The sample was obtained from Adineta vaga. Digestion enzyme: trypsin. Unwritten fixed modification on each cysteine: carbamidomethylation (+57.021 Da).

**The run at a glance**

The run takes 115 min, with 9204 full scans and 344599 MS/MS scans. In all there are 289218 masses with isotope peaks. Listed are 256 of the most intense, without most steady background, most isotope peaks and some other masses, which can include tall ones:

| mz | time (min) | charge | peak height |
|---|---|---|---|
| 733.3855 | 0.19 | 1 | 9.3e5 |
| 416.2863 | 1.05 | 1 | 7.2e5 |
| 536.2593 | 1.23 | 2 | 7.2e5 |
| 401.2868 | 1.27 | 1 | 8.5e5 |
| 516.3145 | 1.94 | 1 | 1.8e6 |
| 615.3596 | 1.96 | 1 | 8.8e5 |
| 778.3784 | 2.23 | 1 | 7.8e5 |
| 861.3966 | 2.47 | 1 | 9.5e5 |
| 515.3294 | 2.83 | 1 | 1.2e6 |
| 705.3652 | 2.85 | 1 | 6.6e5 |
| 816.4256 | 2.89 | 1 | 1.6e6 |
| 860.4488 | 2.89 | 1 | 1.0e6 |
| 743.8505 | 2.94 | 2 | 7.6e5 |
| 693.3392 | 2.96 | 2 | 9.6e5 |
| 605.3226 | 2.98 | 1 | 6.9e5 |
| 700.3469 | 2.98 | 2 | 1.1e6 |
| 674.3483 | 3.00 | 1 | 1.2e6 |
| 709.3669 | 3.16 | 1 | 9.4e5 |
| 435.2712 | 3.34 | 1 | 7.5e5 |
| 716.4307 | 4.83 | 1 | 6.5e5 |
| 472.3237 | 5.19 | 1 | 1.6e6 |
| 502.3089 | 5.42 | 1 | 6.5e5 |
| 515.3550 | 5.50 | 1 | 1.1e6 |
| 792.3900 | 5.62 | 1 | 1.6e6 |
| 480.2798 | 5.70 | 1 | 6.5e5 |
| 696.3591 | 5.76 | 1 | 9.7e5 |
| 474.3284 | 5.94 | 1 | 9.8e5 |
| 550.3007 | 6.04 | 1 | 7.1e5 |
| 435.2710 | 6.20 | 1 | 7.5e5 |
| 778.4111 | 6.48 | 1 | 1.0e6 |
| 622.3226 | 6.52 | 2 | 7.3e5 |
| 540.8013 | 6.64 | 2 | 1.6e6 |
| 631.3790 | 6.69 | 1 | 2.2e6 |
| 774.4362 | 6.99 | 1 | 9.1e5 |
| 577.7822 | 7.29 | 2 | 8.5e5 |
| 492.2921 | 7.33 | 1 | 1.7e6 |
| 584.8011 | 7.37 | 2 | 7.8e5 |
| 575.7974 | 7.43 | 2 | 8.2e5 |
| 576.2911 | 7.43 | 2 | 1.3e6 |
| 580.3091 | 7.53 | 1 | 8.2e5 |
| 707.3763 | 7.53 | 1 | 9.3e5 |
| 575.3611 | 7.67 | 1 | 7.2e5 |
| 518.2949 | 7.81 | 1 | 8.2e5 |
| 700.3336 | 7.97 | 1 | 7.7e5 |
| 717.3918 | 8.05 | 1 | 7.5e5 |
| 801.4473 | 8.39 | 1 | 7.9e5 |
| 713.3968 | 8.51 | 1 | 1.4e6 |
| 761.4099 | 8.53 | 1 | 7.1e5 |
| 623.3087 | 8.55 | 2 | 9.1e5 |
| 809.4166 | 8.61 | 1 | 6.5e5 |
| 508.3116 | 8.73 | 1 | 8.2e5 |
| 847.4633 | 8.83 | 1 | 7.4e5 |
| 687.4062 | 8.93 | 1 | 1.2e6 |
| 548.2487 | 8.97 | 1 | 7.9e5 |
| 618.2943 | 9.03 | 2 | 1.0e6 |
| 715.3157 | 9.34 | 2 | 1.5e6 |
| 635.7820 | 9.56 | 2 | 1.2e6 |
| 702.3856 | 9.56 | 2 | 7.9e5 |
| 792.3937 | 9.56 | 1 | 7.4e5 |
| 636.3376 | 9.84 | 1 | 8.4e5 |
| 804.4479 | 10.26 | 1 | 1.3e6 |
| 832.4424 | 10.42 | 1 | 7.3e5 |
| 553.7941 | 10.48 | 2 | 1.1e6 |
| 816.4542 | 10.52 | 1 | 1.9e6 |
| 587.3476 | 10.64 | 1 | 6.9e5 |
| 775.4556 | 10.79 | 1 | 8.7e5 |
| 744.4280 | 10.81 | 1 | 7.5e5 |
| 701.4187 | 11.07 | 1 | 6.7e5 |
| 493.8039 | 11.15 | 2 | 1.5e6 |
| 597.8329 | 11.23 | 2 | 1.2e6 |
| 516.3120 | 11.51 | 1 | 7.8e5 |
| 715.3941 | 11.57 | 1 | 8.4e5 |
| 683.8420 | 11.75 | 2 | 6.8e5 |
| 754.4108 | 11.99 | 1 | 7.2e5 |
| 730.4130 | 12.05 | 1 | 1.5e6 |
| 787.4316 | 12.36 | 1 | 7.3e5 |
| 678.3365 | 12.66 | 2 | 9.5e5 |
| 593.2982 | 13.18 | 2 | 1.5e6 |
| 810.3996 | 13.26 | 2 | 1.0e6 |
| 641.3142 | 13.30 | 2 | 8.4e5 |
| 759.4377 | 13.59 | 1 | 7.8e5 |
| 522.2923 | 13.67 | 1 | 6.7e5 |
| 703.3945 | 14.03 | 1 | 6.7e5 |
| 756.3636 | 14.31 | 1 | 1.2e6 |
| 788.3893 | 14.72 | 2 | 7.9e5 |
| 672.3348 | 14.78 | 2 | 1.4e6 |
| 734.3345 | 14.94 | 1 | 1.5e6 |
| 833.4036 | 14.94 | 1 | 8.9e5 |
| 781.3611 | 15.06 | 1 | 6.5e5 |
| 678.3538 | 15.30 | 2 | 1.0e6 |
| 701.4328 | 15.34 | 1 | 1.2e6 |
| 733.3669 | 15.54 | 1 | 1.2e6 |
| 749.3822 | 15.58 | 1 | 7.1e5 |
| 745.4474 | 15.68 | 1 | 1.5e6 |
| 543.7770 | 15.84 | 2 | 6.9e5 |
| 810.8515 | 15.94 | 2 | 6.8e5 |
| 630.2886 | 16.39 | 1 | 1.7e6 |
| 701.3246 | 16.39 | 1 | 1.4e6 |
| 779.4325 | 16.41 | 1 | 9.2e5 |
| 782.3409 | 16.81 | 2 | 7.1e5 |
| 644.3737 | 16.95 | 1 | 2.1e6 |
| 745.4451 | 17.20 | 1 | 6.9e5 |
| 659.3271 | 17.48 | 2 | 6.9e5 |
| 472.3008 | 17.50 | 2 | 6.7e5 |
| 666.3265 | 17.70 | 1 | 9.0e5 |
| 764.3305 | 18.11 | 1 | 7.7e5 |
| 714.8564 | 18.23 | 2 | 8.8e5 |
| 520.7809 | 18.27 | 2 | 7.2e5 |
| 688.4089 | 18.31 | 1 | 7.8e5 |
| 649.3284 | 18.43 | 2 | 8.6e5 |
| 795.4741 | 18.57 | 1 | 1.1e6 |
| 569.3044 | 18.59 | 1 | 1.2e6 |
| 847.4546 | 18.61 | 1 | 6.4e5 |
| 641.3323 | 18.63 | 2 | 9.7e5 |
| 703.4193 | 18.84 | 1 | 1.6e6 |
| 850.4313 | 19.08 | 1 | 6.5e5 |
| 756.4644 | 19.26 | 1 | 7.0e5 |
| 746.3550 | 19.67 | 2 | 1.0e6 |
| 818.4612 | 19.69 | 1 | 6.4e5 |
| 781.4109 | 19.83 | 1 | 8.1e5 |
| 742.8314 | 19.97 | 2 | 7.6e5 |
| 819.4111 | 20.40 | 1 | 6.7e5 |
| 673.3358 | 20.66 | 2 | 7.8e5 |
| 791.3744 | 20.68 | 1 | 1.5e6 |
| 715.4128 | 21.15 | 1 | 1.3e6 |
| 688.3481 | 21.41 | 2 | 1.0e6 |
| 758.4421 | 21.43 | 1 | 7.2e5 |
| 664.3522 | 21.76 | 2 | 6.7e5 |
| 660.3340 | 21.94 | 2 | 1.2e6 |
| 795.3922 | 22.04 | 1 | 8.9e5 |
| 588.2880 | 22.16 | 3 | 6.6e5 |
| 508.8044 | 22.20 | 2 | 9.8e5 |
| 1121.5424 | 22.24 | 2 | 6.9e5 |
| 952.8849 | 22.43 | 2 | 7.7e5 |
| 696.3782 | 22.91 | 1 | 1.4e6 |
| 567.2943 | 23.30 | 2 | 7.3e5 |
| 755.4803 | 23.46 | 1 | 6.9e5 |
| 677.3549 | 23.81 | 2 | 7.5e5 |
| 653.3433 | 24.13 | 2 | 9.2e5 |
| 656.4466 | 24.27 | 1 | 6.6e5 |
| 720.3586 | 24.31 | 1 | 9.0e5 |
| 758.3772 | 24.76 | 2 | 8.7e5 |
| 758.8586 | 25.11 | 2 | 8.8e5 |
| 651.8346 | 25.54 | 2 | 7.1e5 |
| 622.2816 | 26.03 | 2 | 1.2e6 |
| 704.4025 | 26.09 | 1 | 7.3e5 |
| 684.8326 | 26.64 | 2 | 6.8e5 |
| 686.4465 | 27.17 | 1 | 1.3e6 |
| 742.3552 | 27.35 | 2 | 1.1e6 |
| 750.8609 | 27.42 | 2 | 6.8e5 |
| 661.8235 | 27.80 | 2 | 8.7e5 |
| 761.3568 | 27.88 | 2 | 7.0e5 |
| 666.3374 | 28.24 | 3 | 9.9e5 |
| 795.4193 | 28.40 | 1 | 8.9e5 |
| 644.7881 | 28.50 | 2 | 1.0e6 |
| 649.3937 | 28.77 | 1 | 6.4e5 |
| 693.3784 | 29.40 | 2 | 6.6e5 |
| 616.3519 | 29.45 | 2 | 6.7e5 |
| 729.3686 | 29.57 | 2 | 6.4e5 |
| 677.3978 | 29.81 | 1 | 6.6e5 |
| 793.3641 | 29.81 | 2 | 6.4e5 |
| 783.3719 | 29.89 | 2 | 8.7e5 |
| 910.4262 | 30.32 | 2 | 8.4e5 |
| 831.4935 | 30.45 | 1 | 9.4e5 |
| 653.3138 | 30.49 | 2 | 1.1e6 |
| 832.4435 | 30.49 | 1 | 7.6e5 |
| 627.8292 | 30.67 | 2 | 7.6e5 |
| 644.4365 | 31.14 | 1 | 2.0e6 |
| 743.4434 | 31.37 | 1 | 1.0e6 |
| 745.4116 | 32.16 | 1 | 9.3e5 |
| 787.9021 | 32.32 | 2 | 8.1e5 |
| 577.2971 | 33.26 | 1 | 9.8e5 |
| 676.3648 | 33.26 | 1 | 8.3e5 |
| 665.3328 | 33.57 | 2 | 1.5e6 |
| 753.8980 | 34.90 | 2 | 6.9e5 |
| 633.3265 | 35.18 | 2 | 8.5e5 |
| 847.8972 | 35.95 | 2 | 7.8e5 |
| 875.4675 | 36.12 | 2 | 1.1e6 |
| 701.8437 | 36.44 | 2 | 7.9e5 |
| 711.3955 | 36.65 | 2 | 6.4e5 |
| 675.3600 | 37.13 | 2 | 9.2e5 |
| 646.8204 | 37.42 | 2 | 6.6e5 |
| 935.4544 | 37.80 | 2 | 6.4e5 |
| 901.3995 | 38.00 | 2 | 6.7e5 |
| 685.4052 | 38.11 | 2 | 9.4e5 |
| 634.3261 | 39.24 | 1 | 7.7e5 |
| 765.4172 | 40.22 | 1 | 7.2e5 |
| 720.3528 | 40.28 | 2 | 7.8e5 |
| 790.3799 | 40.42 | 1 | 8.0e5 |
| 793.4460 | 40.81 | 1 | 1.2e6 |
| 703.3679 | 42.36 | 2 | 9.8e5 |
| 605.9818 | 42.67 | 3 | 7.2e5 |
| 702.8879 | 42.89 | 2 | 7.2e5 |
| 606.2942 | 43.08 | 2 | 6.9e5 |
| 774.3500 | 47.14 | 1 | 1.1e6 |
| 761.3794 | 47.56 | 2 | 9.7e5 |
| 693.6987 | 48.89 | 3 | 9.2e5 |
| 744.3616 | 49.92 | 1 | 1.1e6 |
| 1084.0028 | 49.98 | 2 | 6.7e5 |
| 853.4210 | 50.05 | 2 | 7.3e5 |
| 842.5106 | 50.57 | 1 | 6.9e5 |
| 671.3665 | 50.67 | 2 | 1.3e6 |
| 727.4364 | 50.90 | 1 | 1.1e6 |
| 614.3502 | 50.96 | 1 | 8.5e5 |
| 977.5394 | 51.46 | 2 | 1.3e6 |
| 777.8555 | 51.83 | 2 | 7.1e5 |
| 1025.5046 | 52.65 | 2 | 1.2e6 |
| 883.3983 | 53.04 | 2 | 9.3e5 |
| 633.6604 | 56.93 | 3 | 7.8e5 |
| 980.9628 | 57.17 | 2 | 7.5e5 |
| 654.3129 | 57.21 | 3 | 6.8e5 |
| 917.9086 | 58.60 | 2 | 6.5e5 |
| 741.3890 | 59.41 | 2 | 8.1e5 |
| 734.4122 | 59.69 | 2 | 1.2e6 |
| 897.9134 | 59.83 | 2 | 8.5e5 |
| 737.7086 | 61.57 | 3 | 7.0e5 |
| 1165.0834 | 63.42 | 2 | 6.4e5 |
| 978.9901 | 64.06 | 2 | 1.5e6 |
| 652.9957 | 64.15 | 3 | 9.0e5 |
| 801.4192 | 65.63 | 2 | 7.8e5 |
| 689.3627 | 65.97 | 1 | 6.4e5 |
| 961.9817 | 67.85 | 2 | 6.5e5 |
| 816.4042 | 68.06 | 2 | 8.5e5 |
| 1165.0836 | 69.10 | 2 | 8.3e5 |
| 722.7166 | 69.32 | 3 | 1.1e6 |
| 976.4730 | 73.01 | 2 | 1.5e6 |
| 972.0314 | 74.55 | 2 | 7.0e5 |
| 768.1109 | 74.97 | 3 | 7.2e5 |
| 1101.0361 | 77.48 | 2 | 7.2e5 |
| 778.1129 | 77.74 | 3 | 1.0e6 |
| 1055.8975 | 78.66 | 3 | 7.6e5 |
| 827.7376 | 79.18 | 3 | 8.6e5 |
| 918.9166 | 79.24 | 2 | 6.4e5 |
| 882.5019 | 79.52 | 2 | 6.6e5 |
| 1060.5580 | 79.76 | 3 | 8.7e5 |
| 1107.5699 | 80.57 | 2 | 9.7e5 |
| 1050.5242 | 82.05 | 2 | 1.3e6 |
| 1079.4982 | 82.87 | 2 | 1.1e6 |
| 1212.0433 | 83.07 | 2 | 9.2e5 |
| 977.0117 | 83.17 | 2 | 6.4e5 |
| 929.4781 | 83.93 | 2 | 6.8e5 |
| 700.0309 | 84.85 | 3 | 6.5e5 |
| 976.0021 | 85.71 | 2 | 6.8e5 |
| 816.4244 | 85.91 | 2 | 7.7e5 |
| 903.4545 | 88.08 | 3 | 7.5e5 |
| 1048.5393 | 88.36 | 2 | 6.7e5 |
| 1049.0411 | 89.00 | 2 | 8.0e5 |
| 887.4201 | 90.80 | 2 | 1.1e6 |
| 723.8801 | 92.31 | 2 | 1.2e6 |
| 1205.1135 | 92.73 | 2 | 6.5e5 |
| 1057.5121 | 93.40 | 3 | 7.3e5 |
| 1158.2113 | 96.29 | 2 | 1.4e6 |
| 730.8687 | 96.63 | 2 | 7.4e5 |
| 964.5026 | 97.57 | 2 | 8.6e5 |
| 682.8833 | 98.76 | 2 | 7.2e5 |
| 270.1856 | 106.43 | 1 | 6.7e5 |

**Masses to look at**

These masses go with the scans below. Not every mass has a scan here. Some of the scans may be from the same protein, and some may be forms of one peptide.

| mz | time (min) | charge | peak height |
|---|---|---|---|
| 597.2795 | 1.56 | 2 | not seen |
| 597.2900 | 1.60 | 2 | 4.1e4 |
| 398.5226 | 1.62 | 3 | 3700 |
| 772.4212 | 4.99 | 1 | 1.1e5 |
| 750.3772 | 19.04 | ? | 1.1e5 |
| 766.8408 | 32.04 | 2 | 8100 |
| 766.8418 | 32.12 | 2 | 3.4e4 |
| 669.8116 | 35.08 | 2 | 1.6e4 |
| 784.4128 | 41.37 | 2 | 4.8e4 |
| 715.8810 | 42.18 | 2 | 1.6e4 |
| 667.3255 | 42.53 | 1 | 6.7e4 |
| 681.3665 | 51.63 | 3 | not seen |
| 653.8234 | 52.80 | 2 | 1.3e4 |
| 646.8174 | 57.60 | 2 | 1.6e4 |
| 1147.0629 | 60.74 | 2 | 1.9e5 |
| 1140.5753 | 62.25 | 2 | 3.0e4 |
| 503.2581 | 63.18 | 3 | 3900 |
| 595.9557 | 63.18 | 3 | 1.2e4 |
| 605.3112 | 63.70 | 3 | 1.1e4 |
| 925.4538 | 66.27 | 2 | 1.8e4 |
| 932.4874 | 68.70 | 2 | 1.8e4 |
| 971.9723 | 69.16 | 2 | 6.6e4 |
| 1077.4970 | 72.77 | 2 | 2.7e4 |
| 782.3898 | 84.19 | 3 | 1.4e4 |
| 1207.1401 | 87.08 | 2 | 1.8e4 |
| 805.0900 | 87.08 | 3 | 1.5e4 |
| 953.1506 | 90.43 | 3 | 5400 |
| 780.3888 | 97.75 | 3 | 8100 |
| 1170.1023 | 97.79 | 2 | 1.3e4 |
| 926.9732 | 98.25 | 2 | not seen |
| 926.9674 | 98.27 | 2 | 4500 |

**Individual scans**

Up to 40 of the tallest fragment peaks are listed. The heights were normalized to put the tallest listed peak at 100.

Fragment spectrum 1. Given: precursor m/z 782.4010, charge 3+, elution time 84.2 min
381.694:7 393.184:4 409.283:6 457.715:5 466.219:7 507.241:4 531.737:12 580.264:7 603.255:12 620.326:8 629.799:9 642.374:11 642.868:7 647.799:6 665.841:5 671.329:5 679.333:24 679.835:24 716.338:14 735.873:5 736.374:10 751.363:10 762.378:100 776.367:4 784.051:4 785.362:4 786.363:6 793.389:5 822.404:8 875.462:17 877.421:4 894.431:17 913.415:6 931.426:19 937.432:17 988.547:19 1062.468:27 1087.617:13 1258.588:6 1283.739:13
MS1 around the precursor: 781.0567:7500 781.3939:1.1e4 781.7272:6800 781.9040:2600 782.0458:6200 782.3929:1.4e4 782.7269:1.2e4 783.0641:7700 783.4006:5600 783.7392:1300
Labelled peaks: y6++ 381.694; b8-H2O++ 393.184; PVVL internal 409.283; b9++ 466.219; b10++ 531.737; b11++ 580.264; b6 603.255; b12++ 629.799; y11++ 642.374; b13++ 679.333; b13++ iso1 679.835; b7 716.338; b14++ 735.873; y6 762.378; b8-H2O 785.362; y7 875.462; b9-H2O 913.415; b9 931.426; y8 988.547; b10 1062.468; y9 1087.617; b12 1258.588; y11 1283.739
Proposed sequence: HGAYSSISQMPVVLIPVEFDR
Est. probability: 0.90
Close rivals: none in contention

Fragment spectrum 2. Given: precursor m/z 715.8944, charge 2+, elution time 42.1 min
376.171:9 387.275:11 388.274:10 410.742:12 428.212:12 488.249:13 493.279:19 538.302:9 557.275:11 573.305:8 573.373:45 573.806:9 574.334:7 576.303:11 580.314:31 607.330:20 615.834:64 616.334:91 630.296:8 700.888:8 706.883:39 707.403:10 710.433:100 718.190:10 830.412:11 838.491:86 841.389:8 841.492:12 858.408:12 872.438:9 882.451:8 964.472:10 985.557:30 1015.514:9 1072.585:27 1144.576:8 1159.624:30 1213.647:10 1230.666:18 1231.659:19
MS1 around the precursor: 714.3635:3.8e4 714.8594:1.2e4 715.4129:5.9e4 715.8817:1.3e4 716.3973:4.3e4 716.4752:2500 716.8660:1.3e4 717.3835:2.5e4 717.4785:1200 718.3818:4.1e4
Labelled peaks: y3 387.275; y7-H2O++ 410.742; b5-H2O 428.212; y8++ 493.279; y5 573.373; y10++ 580.314; y11-NH3++ 607.330; y11++ 615.834; y11++ iso1 616.334; p-H2O++ 706.883; y6 710.433; a8 830.412; y7 838.491; b8-NH3 841.389; b8 858.408; y8 985.557; y9 1072.585; y10 1159.624; y11-NH3 1213.647; y11 1230.666
Proposed sequence: SIASSFQHSVVLR
Est. probability: 0.99
Close rivals: none in contention

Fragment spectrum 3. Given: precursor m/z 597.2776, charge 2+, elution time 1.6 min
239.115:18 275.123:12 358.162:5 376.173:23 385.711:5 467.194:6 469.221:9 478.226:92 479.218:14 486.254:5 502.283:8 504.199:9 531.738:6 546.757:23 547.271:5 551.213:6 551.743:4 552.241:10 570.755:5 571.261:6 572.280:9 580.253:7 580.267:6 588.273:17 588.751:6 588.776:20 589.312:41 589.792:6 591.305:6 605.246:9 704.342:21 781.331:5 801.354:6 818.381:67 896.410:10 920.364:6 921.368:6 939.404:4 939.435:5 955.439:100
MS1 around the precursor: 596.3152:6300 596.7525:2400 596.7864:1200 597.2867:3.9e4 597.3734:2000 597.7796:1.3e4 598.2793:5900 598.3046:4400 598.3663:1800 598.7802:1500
Labelled peaks: b2 239.115; b3-H2O 358.162; b3 376.173; y8-H2O++ 469.221; y8++ 478.226; y4 502.283; HHND internal 504.199; y9++ 546.757; y5-NH3 572.280; p-H2O++ 588.273; p-H2O++ iso1 588.776; y5 589.312; b5 605.246; y6 704.342; y7-NH3 801.354; y7 818.381; b8 920.364; b8 iso1 921.368; y8 955.439
Proposed sequence: THHNDSPMVR
Est. probability: 0.99
Close rivals: none in contention

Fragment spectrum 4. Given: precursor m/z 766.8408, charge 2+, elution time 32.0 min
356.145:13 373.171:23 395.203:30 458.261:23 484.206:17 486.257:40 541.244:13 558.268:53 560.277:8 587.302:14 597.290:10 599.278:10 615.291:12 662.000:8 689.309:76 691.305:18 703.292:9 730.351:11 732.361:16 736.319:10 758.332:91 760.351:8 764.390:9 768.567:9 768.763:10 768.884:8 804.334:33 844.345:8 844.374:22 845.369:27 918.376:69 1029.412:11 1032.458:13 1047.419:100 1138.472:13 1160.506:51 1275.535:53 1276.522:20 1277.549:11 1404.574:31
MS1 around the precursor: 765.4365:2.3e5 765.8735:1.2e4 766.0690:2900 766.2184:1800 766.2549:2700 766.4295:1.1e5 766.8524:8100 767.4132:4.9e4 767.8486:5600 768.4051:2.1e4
Labelled peaks: b3-NH3 356.145; b3 373.171; y3 395.203; a4 458.261; b4 486.257; y4-NH3 541.244; y4 558.268; a5 587.302; b5-H2O 597.290; b5 615.291; y5 689.309; p-NH3++ 758.332; y6 804.334; b7 844.374; y7 918.376; y8-H2O 1029.412; y8 1047.419; b9 1138.472; y9 1160.506; y10 1275.535; y11 1404.574
Proposed sequence: KEDIENDMYGYR
Est. probability: 0.99
Close rivals: none in contention

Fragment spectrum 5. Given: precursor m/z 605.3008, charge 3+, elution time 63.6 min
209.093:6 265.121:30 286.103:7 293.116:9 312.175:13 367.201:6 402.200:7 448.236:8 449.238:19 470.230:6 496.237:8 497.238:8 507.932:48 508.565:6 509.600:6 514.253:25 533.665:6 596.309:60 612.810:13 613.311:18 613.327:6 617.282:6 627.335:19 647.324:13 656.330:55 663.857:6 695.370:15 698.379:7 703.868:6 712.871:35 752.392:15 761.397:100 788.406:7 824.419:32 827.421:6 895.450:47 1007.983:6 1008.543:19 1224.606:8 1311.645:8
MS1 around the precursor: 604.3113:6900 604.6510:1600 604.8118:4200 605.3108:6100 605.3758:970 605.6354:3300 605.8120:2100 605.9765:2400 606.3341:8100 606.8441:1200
Labelled peaks: none made
Proposed sequence: no confident match

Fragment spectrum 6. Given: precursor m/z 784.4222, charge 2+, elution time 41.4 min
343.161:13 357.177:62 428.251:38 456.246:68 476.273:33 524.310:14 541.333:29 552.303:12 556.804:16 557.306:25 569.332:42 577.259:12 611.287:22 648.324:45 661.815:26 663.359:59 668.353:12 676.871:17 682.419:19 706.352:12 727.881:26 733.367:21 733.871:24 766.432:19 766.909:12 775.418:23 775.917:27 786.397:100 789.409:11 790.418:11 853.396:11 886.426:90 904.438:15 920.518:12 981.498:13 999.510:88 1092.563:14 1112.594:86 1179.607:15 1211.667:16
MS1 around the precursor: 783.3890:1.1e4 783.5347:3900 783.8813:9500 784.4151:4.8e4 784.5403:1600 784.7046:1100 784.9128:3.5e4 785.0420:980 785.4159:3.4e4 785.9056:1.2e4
Labelled peaks: ENV internal 343.161; b3 357.177; a4 428.251; b4 456.246; y4 476.273; a5 541.333; b5-NH3 552.303; y10++ 556.804; b5 569.332; y6 648.324; y12++ 663.359; b6 682.419; y13++ 727.881; b7-NH3 766.432; p-H2O++ 775.418; p-NH3++ 775.917; y8 886.426; b8 920.518; y9-H2O 981.498; y9 999.510; b10 1092.563; y10 1112.594; b11 1179.607; y11 1211.667
Proposed sequence: LENVLLTHGDSIEK
Est. probability: 0.99
Close rivals: none in contention

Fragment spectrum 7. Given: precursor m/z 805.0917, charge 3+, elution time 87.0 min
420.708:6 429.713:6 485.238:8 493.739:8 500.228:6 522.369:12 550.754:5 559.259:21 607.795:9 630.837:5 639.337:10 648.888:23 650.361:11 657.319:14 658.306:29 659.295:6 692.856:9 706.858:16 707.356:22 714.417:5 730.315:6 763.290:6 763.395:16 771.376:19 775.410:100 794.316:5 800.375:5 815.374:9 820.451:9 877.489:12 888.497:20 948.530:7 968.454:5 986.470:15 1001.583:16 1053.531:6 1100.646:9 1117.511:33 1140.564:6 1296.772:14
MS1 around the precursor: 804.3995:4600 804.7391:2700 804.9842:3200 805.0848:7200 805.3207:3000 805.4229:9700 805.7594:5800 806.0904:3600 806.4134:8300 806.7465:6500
Labelled peaks: b8-H2O++ 420.708; b8++ 429.713; b9++ 493.739; b4 500.228; PVVLI internal 522.369; b10-NH3++ 550.754; b10++ 559.259; b11++ 607.795; y11++ 648.888; b12++ 657.319; b13++ 706.858; b13++ iso1 707.356; y12++ 714.417; b14++ 763.395; b7 771.376; y6 775.410; y7 888.497; y17-H2O++ 948.530; b9-H2O 968.454; b9 986.470; y8 1001.583; y9 1100.646; b10 1117.511; y11 1296.772
Proposed sequence: HQAYSAISQMPVVLIPIQFDR
Est. probability: 0.99
Close rivals: none in contention

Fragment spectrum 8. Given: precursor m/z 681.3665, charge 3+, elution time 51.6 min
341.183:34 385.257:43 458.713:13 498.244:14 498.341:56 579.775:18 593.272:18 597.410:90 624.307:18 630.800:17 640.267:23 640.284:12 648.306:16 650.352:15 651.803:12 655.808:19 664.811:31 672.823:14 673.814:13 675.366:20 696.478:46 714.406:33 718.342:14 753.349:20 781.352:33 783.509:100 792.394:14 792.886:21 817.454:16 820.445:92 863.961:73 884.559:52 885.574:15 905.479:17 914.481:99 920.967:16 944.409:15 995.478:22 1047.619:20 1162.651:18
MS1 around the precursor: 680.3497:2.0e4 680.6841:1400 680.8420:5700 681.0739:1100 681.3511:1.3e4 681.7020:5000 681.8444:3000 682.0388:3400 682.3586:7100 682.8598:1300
Labelled peaks: y3 385.257; y4 498.341; y5 597.410; y11++ 650.352; y6 696.478; y7 783.509; y8 884.559; y9 1047.619; y10 1162.651
Proposed sequence: TLTSPDQHDYTSVVLPIR
Est. probability: 0.90
Close rivals: none in contention

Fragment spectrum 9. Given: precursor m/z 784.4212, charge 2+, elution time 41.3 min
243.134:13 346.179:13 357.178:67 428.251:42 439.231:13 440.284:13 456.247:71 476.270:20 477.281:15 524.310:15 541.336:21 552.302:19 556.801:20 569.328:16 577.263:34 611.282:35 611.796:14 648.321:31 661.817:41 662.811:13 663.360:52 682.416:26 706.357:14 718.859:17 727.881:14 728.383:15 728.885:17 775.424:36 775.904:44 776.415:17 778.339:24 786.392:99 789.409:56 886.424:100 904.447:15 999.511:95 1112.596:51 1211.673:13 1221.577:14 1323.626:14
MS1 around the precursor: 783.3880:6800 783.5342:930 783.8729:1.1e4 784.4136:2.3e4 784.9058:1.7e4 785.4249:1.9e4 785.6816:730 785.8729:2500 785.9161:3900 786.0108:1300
The same precursor as scan 6 and at about the same time. Recurring here: that scan's y6, y8, y9, y10, y10++, y11, y12++ and y13++.
Labelled peaks: b2 243.134; b3 357.178; a4 428.251; NVLL internal 440.284; b4 456.247; y4 476.270; a5 541.336; b5-NH3 552.302; y10++ 556.801; b5 569.328; y6 648.321; y12++ 663.360; b6 682.416; y13++ 727.881; y13++ iso1 728.383; y13++ iso2 728.885; p-H2O++ 775.424; p-NH3++ 775.904; y8 886.424; y9 999.511; y10 1112.596; y11 1211.673
Proposed sequence: LENVLLTHGDSIEK
Est. probability: 0.99
Close rivals: none in contention

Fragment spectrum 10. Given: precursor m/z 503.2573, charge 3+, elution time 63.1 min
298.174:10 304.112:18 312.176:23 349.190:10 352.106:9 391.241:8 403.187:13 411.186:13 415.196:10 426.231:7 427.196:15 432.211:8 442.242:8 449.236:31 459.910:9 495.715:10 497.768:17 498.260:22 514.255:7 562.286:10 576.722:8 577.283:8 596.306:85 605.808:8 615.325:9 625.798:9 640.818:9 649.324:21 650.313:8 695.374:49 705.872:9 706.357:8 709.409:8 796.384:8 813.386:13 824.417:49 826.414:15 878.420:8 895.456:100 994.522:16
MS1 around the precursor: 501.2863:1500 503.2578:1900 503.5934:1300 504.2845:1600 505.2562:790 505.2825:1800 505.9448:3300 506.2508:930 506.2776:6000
Labelled peaks: b3 298.174; SSE internal 304.112; y2 312.176; y3-NH3 432.211; y3 449.236; y8++ 497.768; b5 514.255; y9++ 562.286; y4 596.306; y10++ 605.808; y11++ 649.324; y5 695.374; y12++ 705.872; b8 813.386; y6 824.417; y7-NH3 878.420; y7 895.456; y8 994.522
Proposed sequence: PLSSEVAEVFHHR
Est. probability: 0.99
Close rivals: none in contention

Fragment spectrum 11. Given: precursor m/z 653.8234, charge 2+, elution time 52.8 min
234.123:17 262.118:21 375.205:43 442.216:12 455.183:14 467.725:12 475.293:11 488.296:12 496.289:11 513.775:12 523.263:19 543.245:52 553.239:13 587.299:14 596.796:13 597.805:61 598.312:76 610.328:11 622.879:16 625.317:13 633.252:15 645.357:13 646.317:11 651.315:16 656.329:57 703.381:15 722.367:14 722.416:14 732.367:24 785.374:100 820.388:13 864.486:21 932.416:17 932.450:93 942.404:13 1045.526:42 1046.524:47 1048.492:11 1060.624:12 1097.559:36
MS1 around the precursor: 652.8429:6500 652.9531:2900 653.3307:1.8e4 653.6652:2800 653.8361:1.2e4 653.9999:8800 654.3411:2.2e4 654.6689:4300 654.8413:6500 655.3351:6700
Labelled peaks: none made
Proposed sequence: unknown

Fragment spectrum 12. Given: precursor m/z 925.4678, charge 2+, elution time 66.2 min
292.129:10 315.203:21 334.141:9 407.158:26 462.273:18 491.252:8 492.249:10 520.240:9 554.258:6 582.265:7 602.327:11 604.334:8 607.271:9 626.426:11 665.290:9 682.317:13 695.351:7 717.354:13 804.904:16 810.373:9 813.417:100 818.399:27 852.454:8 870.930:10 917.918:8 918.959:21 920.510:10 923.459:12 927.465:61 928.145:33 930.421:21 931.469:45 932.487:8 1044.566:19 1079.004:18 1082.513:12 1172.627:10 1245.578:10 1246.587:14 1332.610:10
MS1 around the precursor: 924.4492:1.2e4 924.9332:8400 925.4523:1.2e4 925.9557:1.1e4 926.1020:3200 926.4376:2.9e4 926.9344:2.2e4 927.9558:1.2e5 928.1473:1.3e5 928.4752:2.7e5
Labelled peaks: y2 334.141; b4 491.252; b5 604.334; b8 920.510; y8 930.421; y11 1246.587
Proposed sequence: VLYDLTSKPPATTEWE
Est. probability: 0.90
Close rivals: none in contention

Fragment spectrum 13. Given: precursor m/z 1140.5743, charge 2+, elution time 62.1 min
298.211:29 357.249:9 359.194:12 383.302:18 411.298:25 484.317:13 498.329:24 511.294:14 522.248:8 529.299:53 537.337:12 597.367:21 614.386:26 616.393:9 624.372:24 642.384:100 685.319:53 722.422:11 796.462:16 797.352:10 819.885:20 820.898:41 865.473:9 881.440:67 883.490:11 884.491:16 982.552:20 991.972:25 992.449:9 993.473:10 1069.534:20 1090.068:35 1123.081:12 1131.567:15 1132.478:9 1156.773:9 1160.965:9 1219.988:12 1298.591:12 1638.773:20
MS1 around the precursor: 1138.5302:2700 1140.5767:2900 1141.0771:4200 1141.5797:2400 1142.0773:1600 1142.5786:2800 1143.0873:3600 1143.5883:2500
Labelled peaks: b3 298.211; y3 359.194; a4 383.302; b4 411.298; b5 498.329; y4 522.248; b6-H2O 537.337; a7 614.386; b7-H2O 624.372; b7 642.384; y5 685.319; b9 796.462; b10-H2O 865.473; b10 883.490; b10 iso1 884.491; b11 982.552; p-NH3++ 1131.567
Proposed sequence: AIIISGSPGSVNDTNPAYYDPK with an M+1 precursor
Est. probability: 0.90
Close rivals: none in contention

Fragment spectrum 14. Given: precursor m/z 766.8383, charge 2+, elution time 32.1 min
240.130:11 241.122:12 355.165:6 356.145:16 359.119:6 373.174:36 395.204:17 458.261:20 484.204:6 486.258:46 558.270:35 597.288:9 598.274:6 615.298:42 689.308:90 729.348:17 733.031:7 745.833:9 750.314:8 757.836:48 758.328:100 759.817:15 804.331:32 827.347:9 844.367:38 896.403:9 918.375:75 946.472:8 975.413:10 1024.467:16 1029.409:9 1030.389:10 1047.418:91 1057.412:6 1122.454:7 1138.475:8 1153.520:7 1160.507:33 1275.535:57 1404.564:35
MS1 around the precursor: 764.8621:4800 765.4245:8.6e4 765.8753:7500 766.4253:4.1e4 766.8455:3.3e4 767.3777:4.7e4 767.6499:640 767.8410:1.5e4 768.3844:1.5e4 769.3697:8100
The same precursor as scan 4 and at about the same time. The peaks in common include that scan's y4, y5, y6, y7, y8, y9, y10 and y11.
Labelled peaks: b2-H2O 240.130; b2-NH3 241.122; b3-H2O 355.165; b3-NH3 356.145; END internal 359.119; b3 373.174; y3 395.204; a4 458.261; b4 486.258; y4 558.270; b5-H2O 597.288; b5-NH3 598.274; b5 615.298; y5 689.308; b6 729.348; p-H2O++ 757.836; p-NH3++ 758.328; y6 804.331; b7-NH3 827.347; b7 844.367; y7 918.375; b8 975.413; y8-H2O 1029.409; y8-NH3 1030.389; y8 1047.418; b9 1138.475; y9 1160.507; y10 1275.535; y11 1404.564
Proposed sequence: KEDIENDMYGYR
Est. probability: 0.99
Close rivals: none in contention

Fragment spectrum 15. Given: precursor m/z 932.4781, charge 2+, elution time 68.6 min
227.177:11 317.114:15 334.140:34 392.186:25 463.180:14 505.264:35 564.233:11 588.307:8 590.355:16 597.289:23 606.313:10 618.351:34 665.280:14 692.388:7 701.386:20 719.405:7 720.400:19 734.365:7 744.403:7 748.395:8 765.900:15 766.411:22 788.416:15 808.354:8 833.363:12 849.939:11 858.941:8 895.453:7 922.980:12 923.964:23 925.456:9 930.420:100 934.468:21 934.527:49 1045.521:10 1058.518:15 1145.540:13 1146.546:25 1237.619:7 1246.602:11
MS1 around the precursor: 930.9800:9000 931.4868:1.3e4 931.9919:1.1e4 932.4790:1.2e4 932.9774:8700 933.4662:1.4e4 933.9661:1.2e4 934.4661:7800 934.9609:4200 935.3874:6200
Labelled peaks: b2 227.177; y2 334.140; LYD internal 392.186; y3 463.180; b4 505.264; y4 564.233; a5 590.355; PPATTE internal 597.289; b5 618.351; y5 665.280; b13-H2O++ 692.388; b13++ 701.386; b6 719.405; b14++ 765.900; b7-H2O 788.416; y7 833.363; b15-H2O++ 849.939; b15++ 858.941; p-NH3++ 923.964; y8 930.420; b8 934.527; y9 1058.518; y10 1145.540; y11 1246.602
Proposed sequence: ILYDLTSKPPATTEWE
Est. probability: 0.99
Close rivals: none in contention

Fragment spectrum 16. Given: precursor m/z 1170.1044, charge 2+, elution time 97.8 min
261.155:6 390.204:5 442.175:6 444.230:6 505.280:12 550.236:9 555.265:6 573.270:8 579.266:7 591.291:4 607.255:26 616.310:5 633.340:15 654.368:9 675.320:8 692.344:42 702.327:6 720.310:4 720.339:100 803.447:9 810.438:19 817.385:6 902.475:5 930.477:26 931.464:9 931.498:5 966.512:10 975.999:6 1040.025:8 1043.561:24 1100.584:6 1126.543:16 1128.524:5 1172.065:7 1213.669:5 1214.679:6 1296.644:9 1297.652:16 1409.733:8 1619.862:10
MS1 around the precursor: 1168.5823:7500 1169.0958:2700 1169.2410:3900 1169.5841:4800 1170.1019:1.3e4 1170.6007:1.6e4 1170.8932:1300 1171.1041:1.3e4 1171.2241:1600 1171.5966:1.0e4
Labelled peaks: b3 390.204; LGIC internal 444.230; y4 505.280; b4 550.236; b5 607.255; y5-NH3 616.310; y5 633.340; PILGIC internal 654.368; a6 692.344; b6-H2O 702.327; b6 720.339; y7 803.447; y14++ 810.438; b7 817.385; b8 930.477; y8 966.512; y18++ 1040.025; b9 1043.561; b10 1100.584; y9 1126.543; b11 1213.669; b11 iso1 1214.679; y11 1296.644; y12 1409.733; y14 1619.862
Proposed sequence: LFECGLPILGICYGLQMLNK
Est. probability: 0.99
Close rivals: none in contention

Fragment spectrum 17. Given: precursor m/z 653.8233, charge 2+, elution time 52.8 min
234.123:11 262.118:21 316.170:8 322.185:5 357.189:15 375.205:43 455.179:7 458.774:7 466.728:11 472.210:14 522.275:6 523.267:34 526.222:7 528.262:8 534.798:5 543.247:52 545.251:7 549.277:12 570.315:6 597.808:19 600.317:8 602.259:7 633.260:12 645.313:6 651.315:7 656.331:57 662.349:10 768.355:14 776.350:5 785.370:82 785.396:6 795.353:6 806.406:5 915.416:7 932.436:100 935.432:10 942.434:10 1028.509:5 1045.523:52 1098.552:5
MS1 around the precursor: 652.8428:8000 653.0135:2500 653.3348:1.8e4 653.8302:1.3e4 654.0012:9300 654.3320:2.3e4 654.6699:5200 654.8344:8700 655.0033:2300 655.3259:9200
Labelled peaks: none made
Proposed sequence: no confident match

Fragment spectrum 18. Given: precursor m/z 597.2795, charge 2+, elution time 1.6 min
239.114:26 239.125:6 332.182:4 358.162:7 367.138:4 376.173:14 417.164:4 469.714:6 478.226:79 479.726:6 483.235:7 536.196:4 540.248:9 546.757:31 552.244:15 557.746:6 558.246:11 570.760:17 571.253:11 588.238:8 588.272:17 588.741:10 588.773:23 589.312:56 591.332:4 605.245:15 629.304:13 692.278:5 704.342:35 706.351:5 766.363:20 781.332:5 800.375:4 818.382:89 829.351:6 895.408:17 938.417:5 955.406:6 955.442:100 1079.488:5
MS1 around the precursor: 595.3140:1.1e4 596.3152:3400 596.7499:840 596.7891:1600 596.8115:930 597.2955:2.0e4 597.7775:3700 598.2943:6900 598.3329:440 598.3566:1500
Same precursor as scan 3 and at about the same time. Shared peaks include scan 3's b3, b5, y5, y6, y7, y8, y8++ and y9++.
Labelled peaks: b2 239.114; b3-H2O 358.162; HND internal 367.138; b3 376.173; y8-NH3++ 469.714; y8++ 478.226; y9++ 546.757; p-H2O++ 588.272; p-H2O++ iso1 588.773; y5 589.312; b5 605.245; b6 692.278; y6 704.342; y7-H2O 800.375; y7 818.382; y8-NH3 938.417; y8 955.442
Proposed sequence: THHNDSPMVR
Est. probability: 0.99
Close rivals: none in contention

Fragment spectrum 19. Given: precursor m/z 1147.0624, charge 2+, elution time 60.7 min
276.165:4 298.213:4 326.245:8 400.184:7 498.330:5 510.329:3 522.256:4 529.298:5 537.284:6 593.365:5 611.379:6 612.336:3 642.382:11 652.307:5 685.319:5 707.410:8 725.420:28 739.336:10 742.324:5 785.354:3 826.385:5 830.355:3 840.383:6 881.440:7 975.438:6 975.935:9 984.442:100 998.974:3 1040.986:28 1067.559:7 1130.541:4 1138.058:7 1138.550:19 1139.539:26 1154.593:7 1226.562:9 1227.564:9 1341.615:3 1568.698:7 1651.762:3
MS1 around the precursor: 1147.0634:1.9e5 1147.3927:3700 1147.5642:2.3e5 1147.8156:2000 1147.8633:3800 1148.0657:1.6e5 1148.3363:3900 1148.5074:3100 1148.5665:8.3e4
Labelled peaks: b3 298.213; b5 498.330; y4 522.256; b7 642.382; y5 685.319; y15++ 826.385; y7 881.440; p-H2O++ 1138.058; p-NH3++ 1138.550; y15 1651.762
Proposed sequence: AIIISGSPGSVNDSNPVYYDPK
Est. probability: 0.90
Close rivals: none in contention

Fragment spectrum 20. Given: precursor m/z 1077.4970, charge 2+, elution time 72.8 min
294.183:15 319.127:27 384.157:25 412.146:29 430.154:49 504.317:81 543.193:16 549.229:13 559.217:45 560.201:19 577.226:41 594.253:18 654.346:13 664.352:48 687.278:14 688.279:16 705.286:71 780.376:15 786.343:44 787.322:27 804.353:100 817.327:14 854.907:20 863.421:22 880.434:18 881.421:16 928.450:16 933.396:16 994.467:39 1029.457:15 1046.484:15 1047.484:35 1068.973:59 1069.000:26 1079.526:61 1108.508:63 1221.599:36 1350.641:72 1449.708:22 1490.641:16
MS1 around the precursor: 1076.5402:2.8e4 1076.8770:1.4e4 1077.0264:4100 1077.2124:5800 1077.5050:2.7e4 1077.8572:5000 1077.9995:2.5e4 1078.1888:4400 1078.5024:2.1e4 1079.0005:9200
Labelled peaks: y2 294.183; b4-H2O 412.146; b4 430.154; y4 504.317; a5 549.229; b5-H2O 559.217; b5-NH3 560.201; b5 577.226; y5 664.352; b6-H2O 687.278; b6 705.286; y13-H2O++ 780.376; b7-H2O 786.343; b7-NH3 787.322; b7 804.353; y7 880.434; b8 933.396; y8 994.467; b9-NH3 1029.457; b9 1046.484; p-NH3++ 1068.973; y9 1108.508; y10 1221.599; y11 1350.641; y12 1449.708; b13 1490.641
Proposed sequence: EDGQFQVELNNTDCPLFK
Est. probability: 0.99
Close rivals: none in contention

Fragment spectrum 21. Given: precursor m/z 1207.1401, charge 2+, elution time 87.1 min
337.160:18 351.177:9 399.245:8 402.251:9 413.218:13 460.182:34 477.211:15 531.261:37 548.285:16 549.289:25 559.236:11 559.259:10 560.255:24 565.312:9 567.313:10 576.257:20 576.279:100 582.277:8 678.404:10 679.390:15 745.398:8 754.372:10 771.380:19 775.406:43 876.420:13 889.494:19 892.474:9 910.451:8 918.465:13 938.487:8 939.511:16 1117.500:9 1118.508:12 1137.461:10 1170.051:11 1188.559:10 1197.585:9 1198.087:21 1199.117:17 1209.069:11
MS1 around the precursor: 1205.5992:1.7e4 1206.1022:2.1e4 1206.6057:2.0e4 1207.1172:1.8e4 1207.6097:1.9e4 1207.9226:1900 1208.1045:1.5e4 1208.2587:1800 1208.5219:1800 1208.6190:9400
Same neutral mass as scan 7, at another charge and at about the same time. Recurring here: scan 7's b7, b10, b10++ and y6.
Labelled peaks: b3 337.160; b10++ 559.259; b14-H2O++ 754.372; b7 771.380; y6 775.406; b10 1117.500; b10 iso1 1118.508
Proposed sequence: HQAYSAISQMPVVLIPIQFDR
Est. probability: 0.60
Close rivals: none in contention

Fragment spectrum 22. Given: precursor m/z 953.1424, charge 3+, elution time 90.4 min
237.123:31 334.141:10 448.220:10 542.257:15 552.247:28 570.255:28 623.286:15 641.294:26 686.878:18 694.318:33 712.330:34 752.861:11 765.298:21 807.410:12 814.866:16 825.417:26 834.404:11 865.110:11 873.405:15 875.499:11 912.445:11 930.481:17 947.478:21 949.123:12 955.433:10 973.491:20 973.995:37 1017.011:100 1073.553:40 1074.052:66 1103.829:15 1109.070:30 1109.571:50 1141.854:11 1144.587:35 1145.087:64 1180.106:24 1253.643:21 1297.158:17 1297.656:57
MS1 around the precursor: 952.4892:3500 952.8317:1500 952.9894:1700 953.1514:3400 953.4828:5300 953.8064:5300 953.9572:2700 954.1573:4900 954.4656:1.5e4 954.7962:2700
Labelled peaks: a2 237.123; b3-H2O 334.141; a5 542.257; b5-H2O 552.247; b5 570.255; b6-H2O 623.286; b6 641.294; y11++ 686.878; b7-H2O 694.318; b7 712.330; b8-H2O 807.410; b8 825.417; y23+++ 865.110; b9 912.445; p-NH3+++ 947.478; y16++ 973.491; y16++ iso1 973.995; y17++ 1017.011; y18++ 1073.553; y18++ iso1 1074.052; y19++ 1109.070; y19++ iso1 1109.571; y20++ 1144.587; y20++ iso1 1145.087; y21++ 1180.106; y22++ 1253.643; y23++ 1297.158
Proposed sequence: TYSFAAAISSNDEKPNWNELFILAR
Est. probability: 0.90
Close rivals: none in contention

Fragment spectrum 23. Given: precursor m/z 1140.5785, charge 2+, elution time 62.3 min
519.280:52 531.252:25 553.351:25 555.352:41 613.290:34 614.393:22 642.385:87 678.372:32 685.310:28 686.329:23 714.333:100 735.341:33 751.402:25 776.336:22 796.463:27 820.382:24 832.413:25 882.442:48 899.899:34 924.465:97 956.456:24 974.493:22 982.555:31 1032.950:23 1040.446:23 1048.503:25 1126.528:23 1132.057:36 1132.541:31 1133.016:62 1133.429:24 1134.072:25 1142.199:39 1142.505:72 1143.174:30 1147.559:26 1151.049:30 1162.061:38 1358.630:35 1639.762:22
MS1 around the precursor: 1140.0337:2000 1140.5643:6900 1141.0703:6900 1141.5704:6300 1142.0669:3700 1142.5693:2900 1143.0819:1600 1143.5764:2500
Labelled peaks: none made
Proposed sequence: unidentified

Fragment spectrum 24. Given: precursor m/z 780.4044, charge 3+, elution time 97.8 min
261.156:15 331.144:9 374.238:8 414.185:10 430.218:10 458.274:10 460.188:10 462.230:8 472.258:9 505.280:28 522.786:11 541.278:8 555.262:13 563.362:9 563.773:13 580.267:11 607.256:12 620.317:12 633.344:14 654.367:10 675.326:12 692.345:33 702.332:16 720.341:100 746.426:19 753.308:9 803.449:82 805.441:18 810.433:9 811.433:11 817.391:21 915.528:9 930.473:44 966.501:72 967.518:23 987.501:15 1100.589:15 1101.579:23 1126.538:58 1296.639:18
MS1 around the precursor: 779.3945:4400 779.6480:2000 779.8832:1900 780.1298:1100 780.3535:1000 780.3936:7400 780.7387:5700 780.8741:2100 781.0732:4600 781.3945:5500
The same neutral mass as scan 16, at another charge and at about the same time. Recurring here: scan 16's b10, y4, y5, y7, y8, y9, y11 and y14++.
Labelled peaks: b2 261.156; CGL internal 331.144; y3 374.238; ECGL internal 460.188; y4 505.280; y9-NH3++ 555.262; y9++ 563.773; b5 607.256; y10++ 620.317; y5 633.344; PILGIC internal 654.367; a6 692.345; b6-H2O 702.332; b6 720.341; y6 746.426; y7 803.449; y14++ 810.433; b7 817.391; b8 930.473; y8 966.501; b10 1100.589; y9 1126.538; y11 1296.639
Proposed sequence: LFECGLPILGICYGLQMLNK
Est. probability: 0.99
Close rivals: none in contention

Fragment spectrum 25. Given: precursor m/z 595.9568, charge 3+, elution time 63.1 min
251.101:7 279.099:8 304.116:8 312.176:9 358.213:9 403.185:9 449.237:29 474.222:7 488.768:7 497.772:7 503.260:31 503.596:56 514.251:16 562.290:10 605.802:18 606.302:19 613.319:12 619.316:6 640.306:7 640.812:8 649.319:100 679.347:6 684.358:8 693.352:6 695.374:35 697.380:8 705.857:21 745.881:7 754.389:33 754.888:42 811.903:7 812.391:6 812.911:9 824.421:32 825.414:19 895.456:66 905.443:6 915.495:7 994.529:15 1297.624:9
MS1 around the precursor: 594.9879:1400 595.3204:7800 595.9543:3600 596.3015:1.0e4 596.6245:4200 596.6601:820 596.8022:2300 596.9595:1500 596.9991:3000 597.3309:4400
Against scan 10, this peptide measures about 278.10 Da heavier. Recurring here: that scan's y6, y7, y8, y8++, y9++, y10++, y11++ and y12++.
Labelled peaks: a2 251.101; b2 279.099; SSE internal 304.116; y2 312.176; SSEV internal 403.185; y3 449.237; y8-H2O++ 488.768; y8++ 497.772; y13+++ 503.260; y13+++ iso1 503.596; PLSSE internal 514.251; y9++ 562.290; y10++ 605.802; y10++ iso1 606.302; PLSSEV internal 613.319; y11-H2O++ 640.306; y11-NH3++ 640.812; y11++ 649.319; y5 695.374; y12++ 705.857; y13-NH3++ 745.881; y13++ 754.389; y13++ iso1 754.888; y14++ 811.903; y6 824.421; y7 895.456; y8 994.529; y11 1297.624
Proposed sequence: YDPLSSEVAEVFHHR
Est. probability: 0.99
Close rivals: none in contention

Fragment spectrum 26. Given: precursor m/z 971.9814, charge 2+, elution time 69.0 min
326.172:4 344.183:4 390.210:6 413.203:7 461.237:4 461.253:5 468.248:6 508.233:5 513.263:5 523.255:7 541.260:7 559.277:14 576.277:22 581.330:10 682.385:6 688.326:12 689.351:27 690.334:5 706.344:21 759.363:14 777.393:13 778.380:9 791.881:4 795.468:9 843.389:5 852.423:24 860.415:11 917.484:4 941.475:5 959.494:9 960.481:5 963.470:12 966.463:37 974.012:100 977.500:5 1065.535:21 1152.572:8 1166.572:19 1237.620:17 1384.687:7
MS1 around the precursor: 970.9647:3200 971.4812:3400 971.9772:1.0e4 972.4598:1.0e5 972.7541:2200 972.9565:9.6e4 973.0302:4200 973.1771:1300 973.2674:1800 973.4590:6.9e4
Labelled peaks: b3-H2O 326.172; b3 344.183; y3 390.210; b4-H2O 413.203; y4 461.253; b5-H2O 541.260; b5 559.277; y5 576.277; b6-H2O 688.326; y6 689.351; b6 706.344; b7-H2O 759.363; b7 777.393; y14-NH3++ 791.881; y7 852.423; b8-H2O 860.415; b9-H2O 959.494; b9-NH3 960.481; p-NH3++ 963.470; y8 966.463; b9 977.500; y9 1065.535; y10 1166.572; y11 1237.620; y12 1384.687
Proposed sequence: ETLSQFATVNYIDASQR
Est. probability: 0.99
Close rivals: none in contention

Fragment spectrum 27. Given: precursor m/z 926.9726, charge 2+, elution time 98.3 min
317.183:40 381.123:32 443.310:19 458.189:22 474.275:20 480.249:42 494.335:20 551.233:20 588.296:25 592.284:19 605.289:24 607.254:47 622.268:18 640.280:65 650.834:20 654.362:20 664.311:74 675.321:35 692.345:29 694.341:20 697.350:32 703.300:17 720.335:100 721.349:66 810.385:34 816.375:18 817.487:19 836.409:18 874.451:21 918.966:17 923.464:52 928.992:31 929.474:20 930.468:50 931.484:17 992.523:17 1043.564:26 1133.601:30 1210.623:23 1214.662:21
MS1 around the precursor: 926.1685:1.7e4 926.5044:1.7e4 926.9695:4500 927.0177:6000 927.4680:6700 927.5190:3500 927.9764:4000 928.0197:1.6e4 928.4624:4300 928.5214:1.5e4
Compared with scan 24, the neutral mass is about 486.26 Da lighter. The peaks in common include scan 24's b5, b6 and b8. Moved by the same mass: that scan's y7 to 317.183 (y3 here), y8 to 480.249 (y4 here), y9 to 640.280 (y5 here), y11 to 810.385 (y7 here).
Labelled peaks: y3 317.183; CYG internal 381.123; y4 480.249; PILGI internal 494.335; b5 607.254; y5 640.280; PILGIC internal 654.362; a6 692.345; b6 720.335; y7 810.385; y8 923.464; b8 930.468; b9 1043.564; y10 1133.601
Proposed sequence: LFECGLPILGICYGLQ
Est. probability: 0.90
Close rivals: none in contention

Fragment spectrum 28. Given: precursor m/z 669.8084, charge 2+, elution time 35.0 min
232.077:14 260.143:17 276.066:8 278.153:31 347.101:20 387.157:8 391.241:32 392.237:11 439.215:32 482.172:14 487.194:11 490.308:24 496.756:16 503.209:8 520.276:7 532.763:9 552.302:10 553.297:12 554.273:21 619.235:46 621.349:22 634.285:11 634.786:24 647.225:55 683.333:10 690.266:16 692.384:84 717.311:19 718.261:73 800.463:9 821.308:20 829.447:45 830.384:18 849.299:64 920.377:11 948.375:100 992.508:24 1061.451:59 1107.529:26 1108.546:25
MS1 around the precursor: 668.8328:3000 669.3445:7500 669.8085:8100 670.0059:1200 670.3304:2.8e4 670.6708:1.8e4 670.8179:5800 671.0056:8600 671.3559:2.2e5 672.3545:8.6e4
Labelled peaks: b2 232.077; y2-H2O 260.143; CD internal 276.066; y2 278.153; b3 347.101; y3 391.241; HAMV internal 439.215; DYHA internal 487.194; y4 490.308; y8++ 496.756; YHAM internal 503.209; y9++ 554.273; y5 621.349; y10++ 634.285; b5 647.225; a6 690.266; y6 692.384; b6 718.261; a7 821.308; y7 829.447; b7 849.299; a8 920.377; b8 948.375; y8 992.508; b9 1061.451; y9 1107.529
Proposed sequence: ACDYHAMVIMK
Est. probability: 0.99
Close rivals: none in contention

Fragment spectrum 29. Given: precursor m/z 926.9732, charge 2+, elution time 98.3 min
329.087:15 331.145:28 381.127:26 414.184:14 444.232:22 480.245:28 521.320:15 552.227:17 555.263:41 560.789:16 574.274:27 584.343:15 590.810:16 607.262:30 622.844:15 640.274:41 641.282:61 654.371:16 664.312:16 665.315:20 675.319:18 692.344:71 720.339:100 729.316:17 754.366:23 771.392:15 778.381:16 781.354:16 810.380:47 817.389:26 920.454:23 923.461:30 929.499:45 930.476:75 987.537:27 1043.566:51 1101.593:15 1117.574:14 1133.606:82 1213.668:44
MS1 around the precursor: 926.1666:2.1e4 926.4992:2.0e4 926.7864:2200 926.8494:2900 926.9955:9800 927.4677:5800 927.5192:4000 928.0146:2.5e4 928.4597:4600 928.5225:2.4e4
The same precursor as scan 27 and at about the same time. Recurring here: scan 27's b6, b8, b9, y4, y5, y7, y8 and y10.
Labelled peaks: CGL internal 331.145; y4 480.245; b5 607.262; y5 640.274; a6 692.344; b6 720.339; y7 810.380; b7 817.389; y8 923.461; b8 930.476; b9 1043.566; y10 1133.606; b11 1213.668
Proposed sequence: LFECGLPILGICYGLQ
Est. probability: 0.90
Close rivals: none in contention

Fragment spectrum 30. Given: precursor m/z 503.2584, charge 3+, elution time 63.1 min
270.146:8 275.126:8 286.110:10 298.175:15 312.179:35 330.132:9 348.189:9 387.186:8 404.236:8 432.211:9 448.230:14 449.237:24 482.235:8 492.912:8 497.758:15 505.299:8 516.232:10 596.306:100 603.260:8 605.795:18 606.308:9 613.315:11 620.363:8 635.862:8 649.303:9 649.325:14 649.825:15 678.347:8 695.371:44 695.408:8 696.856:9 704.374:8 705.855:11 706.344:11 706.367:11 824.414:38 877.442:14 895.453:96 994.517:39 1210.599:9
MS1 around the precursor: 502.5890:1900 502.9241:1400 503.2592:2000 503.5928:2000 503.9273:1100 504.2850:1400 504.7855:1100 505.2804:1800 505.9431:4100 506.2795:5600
The same precursor as scan 10 and at about the same time. Recurring here: scan 10's y4, y5, y6, y7, y8, y8++, y10++ and y11++.
Labelled peaks: HH internal 275.126; b3 298.175; y2 312.179; y5++ 348.189; SEVA internal 387.186; y3-NH3 432.211; y7++ 448.230; y3 449.237; y8++ 497.758; y4 596.306; y10++ 605.795; b6 613.315; y11++ 649.325; y11++ iso1 649.825; y5-NH3 678.347; y5 695.371; y12-H2O++ 696.856; y12++ 705.855; y6 824.414; y7-H2O 877.442; y7 895.453; y8 994.517; y10 1210.599
Proposed sequence: PLSSEVAEVFHHR
Est. probability: 0.99
Close rivals: none in contention

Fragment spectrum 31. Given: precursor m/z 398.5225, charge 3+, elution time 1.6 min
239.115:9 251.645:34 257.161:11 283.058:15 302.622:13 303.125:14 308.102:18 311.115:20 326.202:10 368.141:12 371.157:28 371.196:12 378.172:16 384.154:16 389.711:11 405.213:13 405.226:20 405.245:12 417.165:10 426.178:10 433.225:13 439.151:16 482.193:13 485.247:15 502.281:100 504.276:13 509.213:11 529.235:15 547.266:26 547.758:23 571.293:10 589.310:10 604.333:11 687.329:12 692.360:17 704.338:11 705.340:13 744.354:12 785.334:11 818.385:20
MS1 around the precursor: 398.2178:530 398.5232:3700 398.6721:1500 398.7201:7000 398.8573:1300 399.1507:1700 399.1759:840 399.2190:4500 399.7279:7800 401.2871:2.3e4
The same neutral mass as scan 18, in a different charge state and at about the same time. Shared peaks include scan 18's b2, y5, y6 and y7.
Labelled peaks: b2 239.115; y4++ 251.645; y2-NH3 257.161; b5++ 303.125; y3 405.226; y4-NH3 485.247; y4 502.281; y5-H2O 571.293; y5 589.310; y6 704.338; y7 818.385
Proposed sequence: THHNDSPMVR
Est. probability: 0.99
Close rivals: none in contention

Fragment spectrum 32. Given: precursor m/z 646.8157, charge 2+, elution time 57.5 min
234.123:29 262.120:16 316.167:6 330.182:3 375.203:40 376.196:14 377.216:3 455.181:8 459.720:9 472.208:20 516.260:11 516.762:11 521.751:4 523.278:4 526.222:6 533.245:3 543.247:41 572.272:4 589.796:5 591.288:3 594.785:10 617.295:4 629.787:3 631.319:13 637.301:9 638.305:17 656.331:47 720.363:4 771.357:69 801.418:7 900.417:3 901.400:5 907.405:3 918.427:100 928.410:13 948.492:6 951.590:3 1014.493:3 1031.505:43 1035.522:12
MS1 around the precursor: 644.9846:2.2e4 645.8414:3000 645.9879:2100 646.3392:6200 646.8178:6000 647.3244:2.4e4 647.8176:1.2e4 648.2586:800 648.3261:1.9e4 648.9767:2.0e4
Labelled peaks: a2 234.123; b2 262.120; b3 375.203; y3-NH3 455.181; y7++ 459.720; y3 472.208; y8++ 516.260; y8++ iso1 516.762; y4-NH3 526.222; y4 543.247; y9++ 589.796; b5 637.301; p-NH3++ 638.305; y5 656.331; y6 771.357; y7-H2O 900.417; y7-NH3 901.400; y7 918.427; y8-NH3 1014.493; y8 1031.505
Proposed sequence: NFLFDIAHCR
Est. probability: 0.99
Close rivals: none in contention

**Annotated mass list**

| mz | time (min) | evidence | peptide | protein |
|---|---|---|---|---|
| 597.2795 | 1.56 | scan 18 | THHNDSPMVR | GMP synthase (glutamine-hydrolyzing) (A0A814TMQ1) |
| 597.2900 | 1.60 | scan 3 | THHNDSPMVR | GMP synthase (glutamine-hydrolyzing) (A0A814TMQ1) |
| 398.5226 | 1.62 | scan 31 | THHNDSPMVR | GMP synthase (glutamine-hydrolyzing) (A0A814TMQ1) |
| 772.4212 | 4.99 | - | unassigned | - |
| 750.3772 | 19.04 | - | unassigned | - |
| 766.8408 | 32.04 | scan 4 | KEDIENDMYGYR | Rieske domain-containing protein (A0A813MD69) |
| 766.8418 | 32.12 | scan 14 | KEDIENDMYGYR | Rieske domain-containing protein (A0A813MD69) |
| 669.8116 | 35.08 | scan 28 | ACDYHAMVIMK | a variant or close relative of GMP synthase (glutamine-hydrolyzing) (A0A814TMQ1) |
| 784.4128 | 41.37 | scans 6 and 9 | LENVLLTHGDSIEK | a variant or close relative of GMP synthase (glutamine-hydrolyzing) (A0A814TMQ1) |
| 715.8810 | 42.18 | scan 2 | SIASSFQHSVVLR | GMP synthase (glutamine-hydrolyzing) (A0A814TMQ1) |
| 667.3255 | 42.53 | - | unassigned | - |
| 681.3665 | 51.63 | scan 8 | TLTSPDQHDYTSVVLPIR | a variant or close relative of GMP synthase (glutamine-hydrolyzing) (A0A814TMQ1) |
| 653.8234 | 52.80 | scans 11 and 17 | unassigned | - |
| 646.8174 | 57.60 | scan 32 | NFLFDIAHCR | GMP synthase (glutamine-hydrolyzing) (A0A814TMQ1) |
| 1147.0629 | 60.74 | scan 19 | AIIISGSPGSVNDSNPVYYDPK | a variant or close relative of GMP synthase (glutamine-hydrolyzing) (A0A814TMQ1) |
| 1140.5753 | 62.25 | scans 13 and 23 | AIIISGSPGSVNDTNPAYYDPK with an M+1 precursor | - |
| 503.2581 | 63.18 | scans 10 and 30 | PLSSEVAEVFHHR | Rieske domain-containing protein (A0A813MD69) |
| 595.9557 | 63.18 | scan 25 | YDPLSSEVAEVFHHR | Rieske domain-containing protein (A0A813MD69) |
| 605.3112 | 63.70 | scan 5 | unassigned | - |
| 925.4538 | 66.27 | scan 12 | VLYDLTSKPPATTEWE | a variant or close relative of GMP synthase (glutamine-hydrolyzing) (A0A814TMQ1) |
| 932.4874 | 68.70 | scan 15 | ILYDLTSKPPATTEWE | GMP synthase (glutamine-hydrolyzing) (A0A814TMQ1) |
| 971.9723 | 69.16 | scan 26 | ETLSQFATVNYIDASQR | a variant or close relative of GMP synthase (glutamine-hydrolyzing) (A0A814TMQ1) |
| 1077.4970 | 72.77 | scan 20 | EDGQFQVELNNTDCPLFK | GMP synthase (glutamine-hydrolyzing) (A0A814TMQ1) |
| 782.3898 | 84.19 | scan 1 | HGAYSSISQMPVVLIPVEFDR | a variant or close relative of GMP synthase (glutamine-hydrolyzing) (A0A814TMQ1) |
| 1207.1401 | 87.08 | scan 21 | HQAYSAISQMPVVLIPIQFDR (uncertain) | GMP synthase (glutamine-hydrolyzing) (A0A814TMQ1), if the peptide is right |
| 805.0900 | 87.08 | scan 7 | HQAYSAISQMPVVLIPIQFDR | GMP synthase (glutamine-hydrolyzing) (A0A814TMQ1) |
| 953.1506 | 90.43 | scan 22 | TYSFAAAISSNDEKPNWNELFILAR | GMP synthase (glutamine-hydrolyzing) (A0A814TMQ1) |
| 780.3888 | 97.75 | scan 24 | LFECGLPILGICYGLQMLNK | GMP synthase (glutamine-hydrolyzing) (A0A814TMQ1) |
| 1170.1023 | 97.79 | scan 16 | LFECGLPILGICYGLQMLNK | GMP synthase (glutamine-hydrolyzing) (A0A814TMQ1) |
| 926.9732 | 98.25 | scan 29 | LFECGLPILGICYGLQ | GMP synthase (glutamine-hydrolyzing) (A0A814TMQ1) |
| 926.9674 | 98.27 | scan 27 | LFECGLPILGICYGLQ | GMP synthase (glutamine-hydrolyzing) (A0A814TMQ1) |

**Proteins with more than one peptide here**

- Scans 1, 2, 3, 6, 7, 8, 9, 12, 15, 16, 18, 19, 20, 22, 24, 26, 27, 28, 29, 31 and 32: 16 peptides of GMP synthase (glutamine-hydrolyzing) (EDS130_LOCUS23205, A0A814TMQ1, Adineta ricciae) or of its close relatives. Scan 21 may belong here too.
- Scans 4, 10, 14, 25 and 30: 3 peptides of Rieske domain-containing protein (IZO911_LOCUS1568, A0A813MD69, Adineta steineri). These scans cover residues 557-571 and 576-587 of its 598 residues.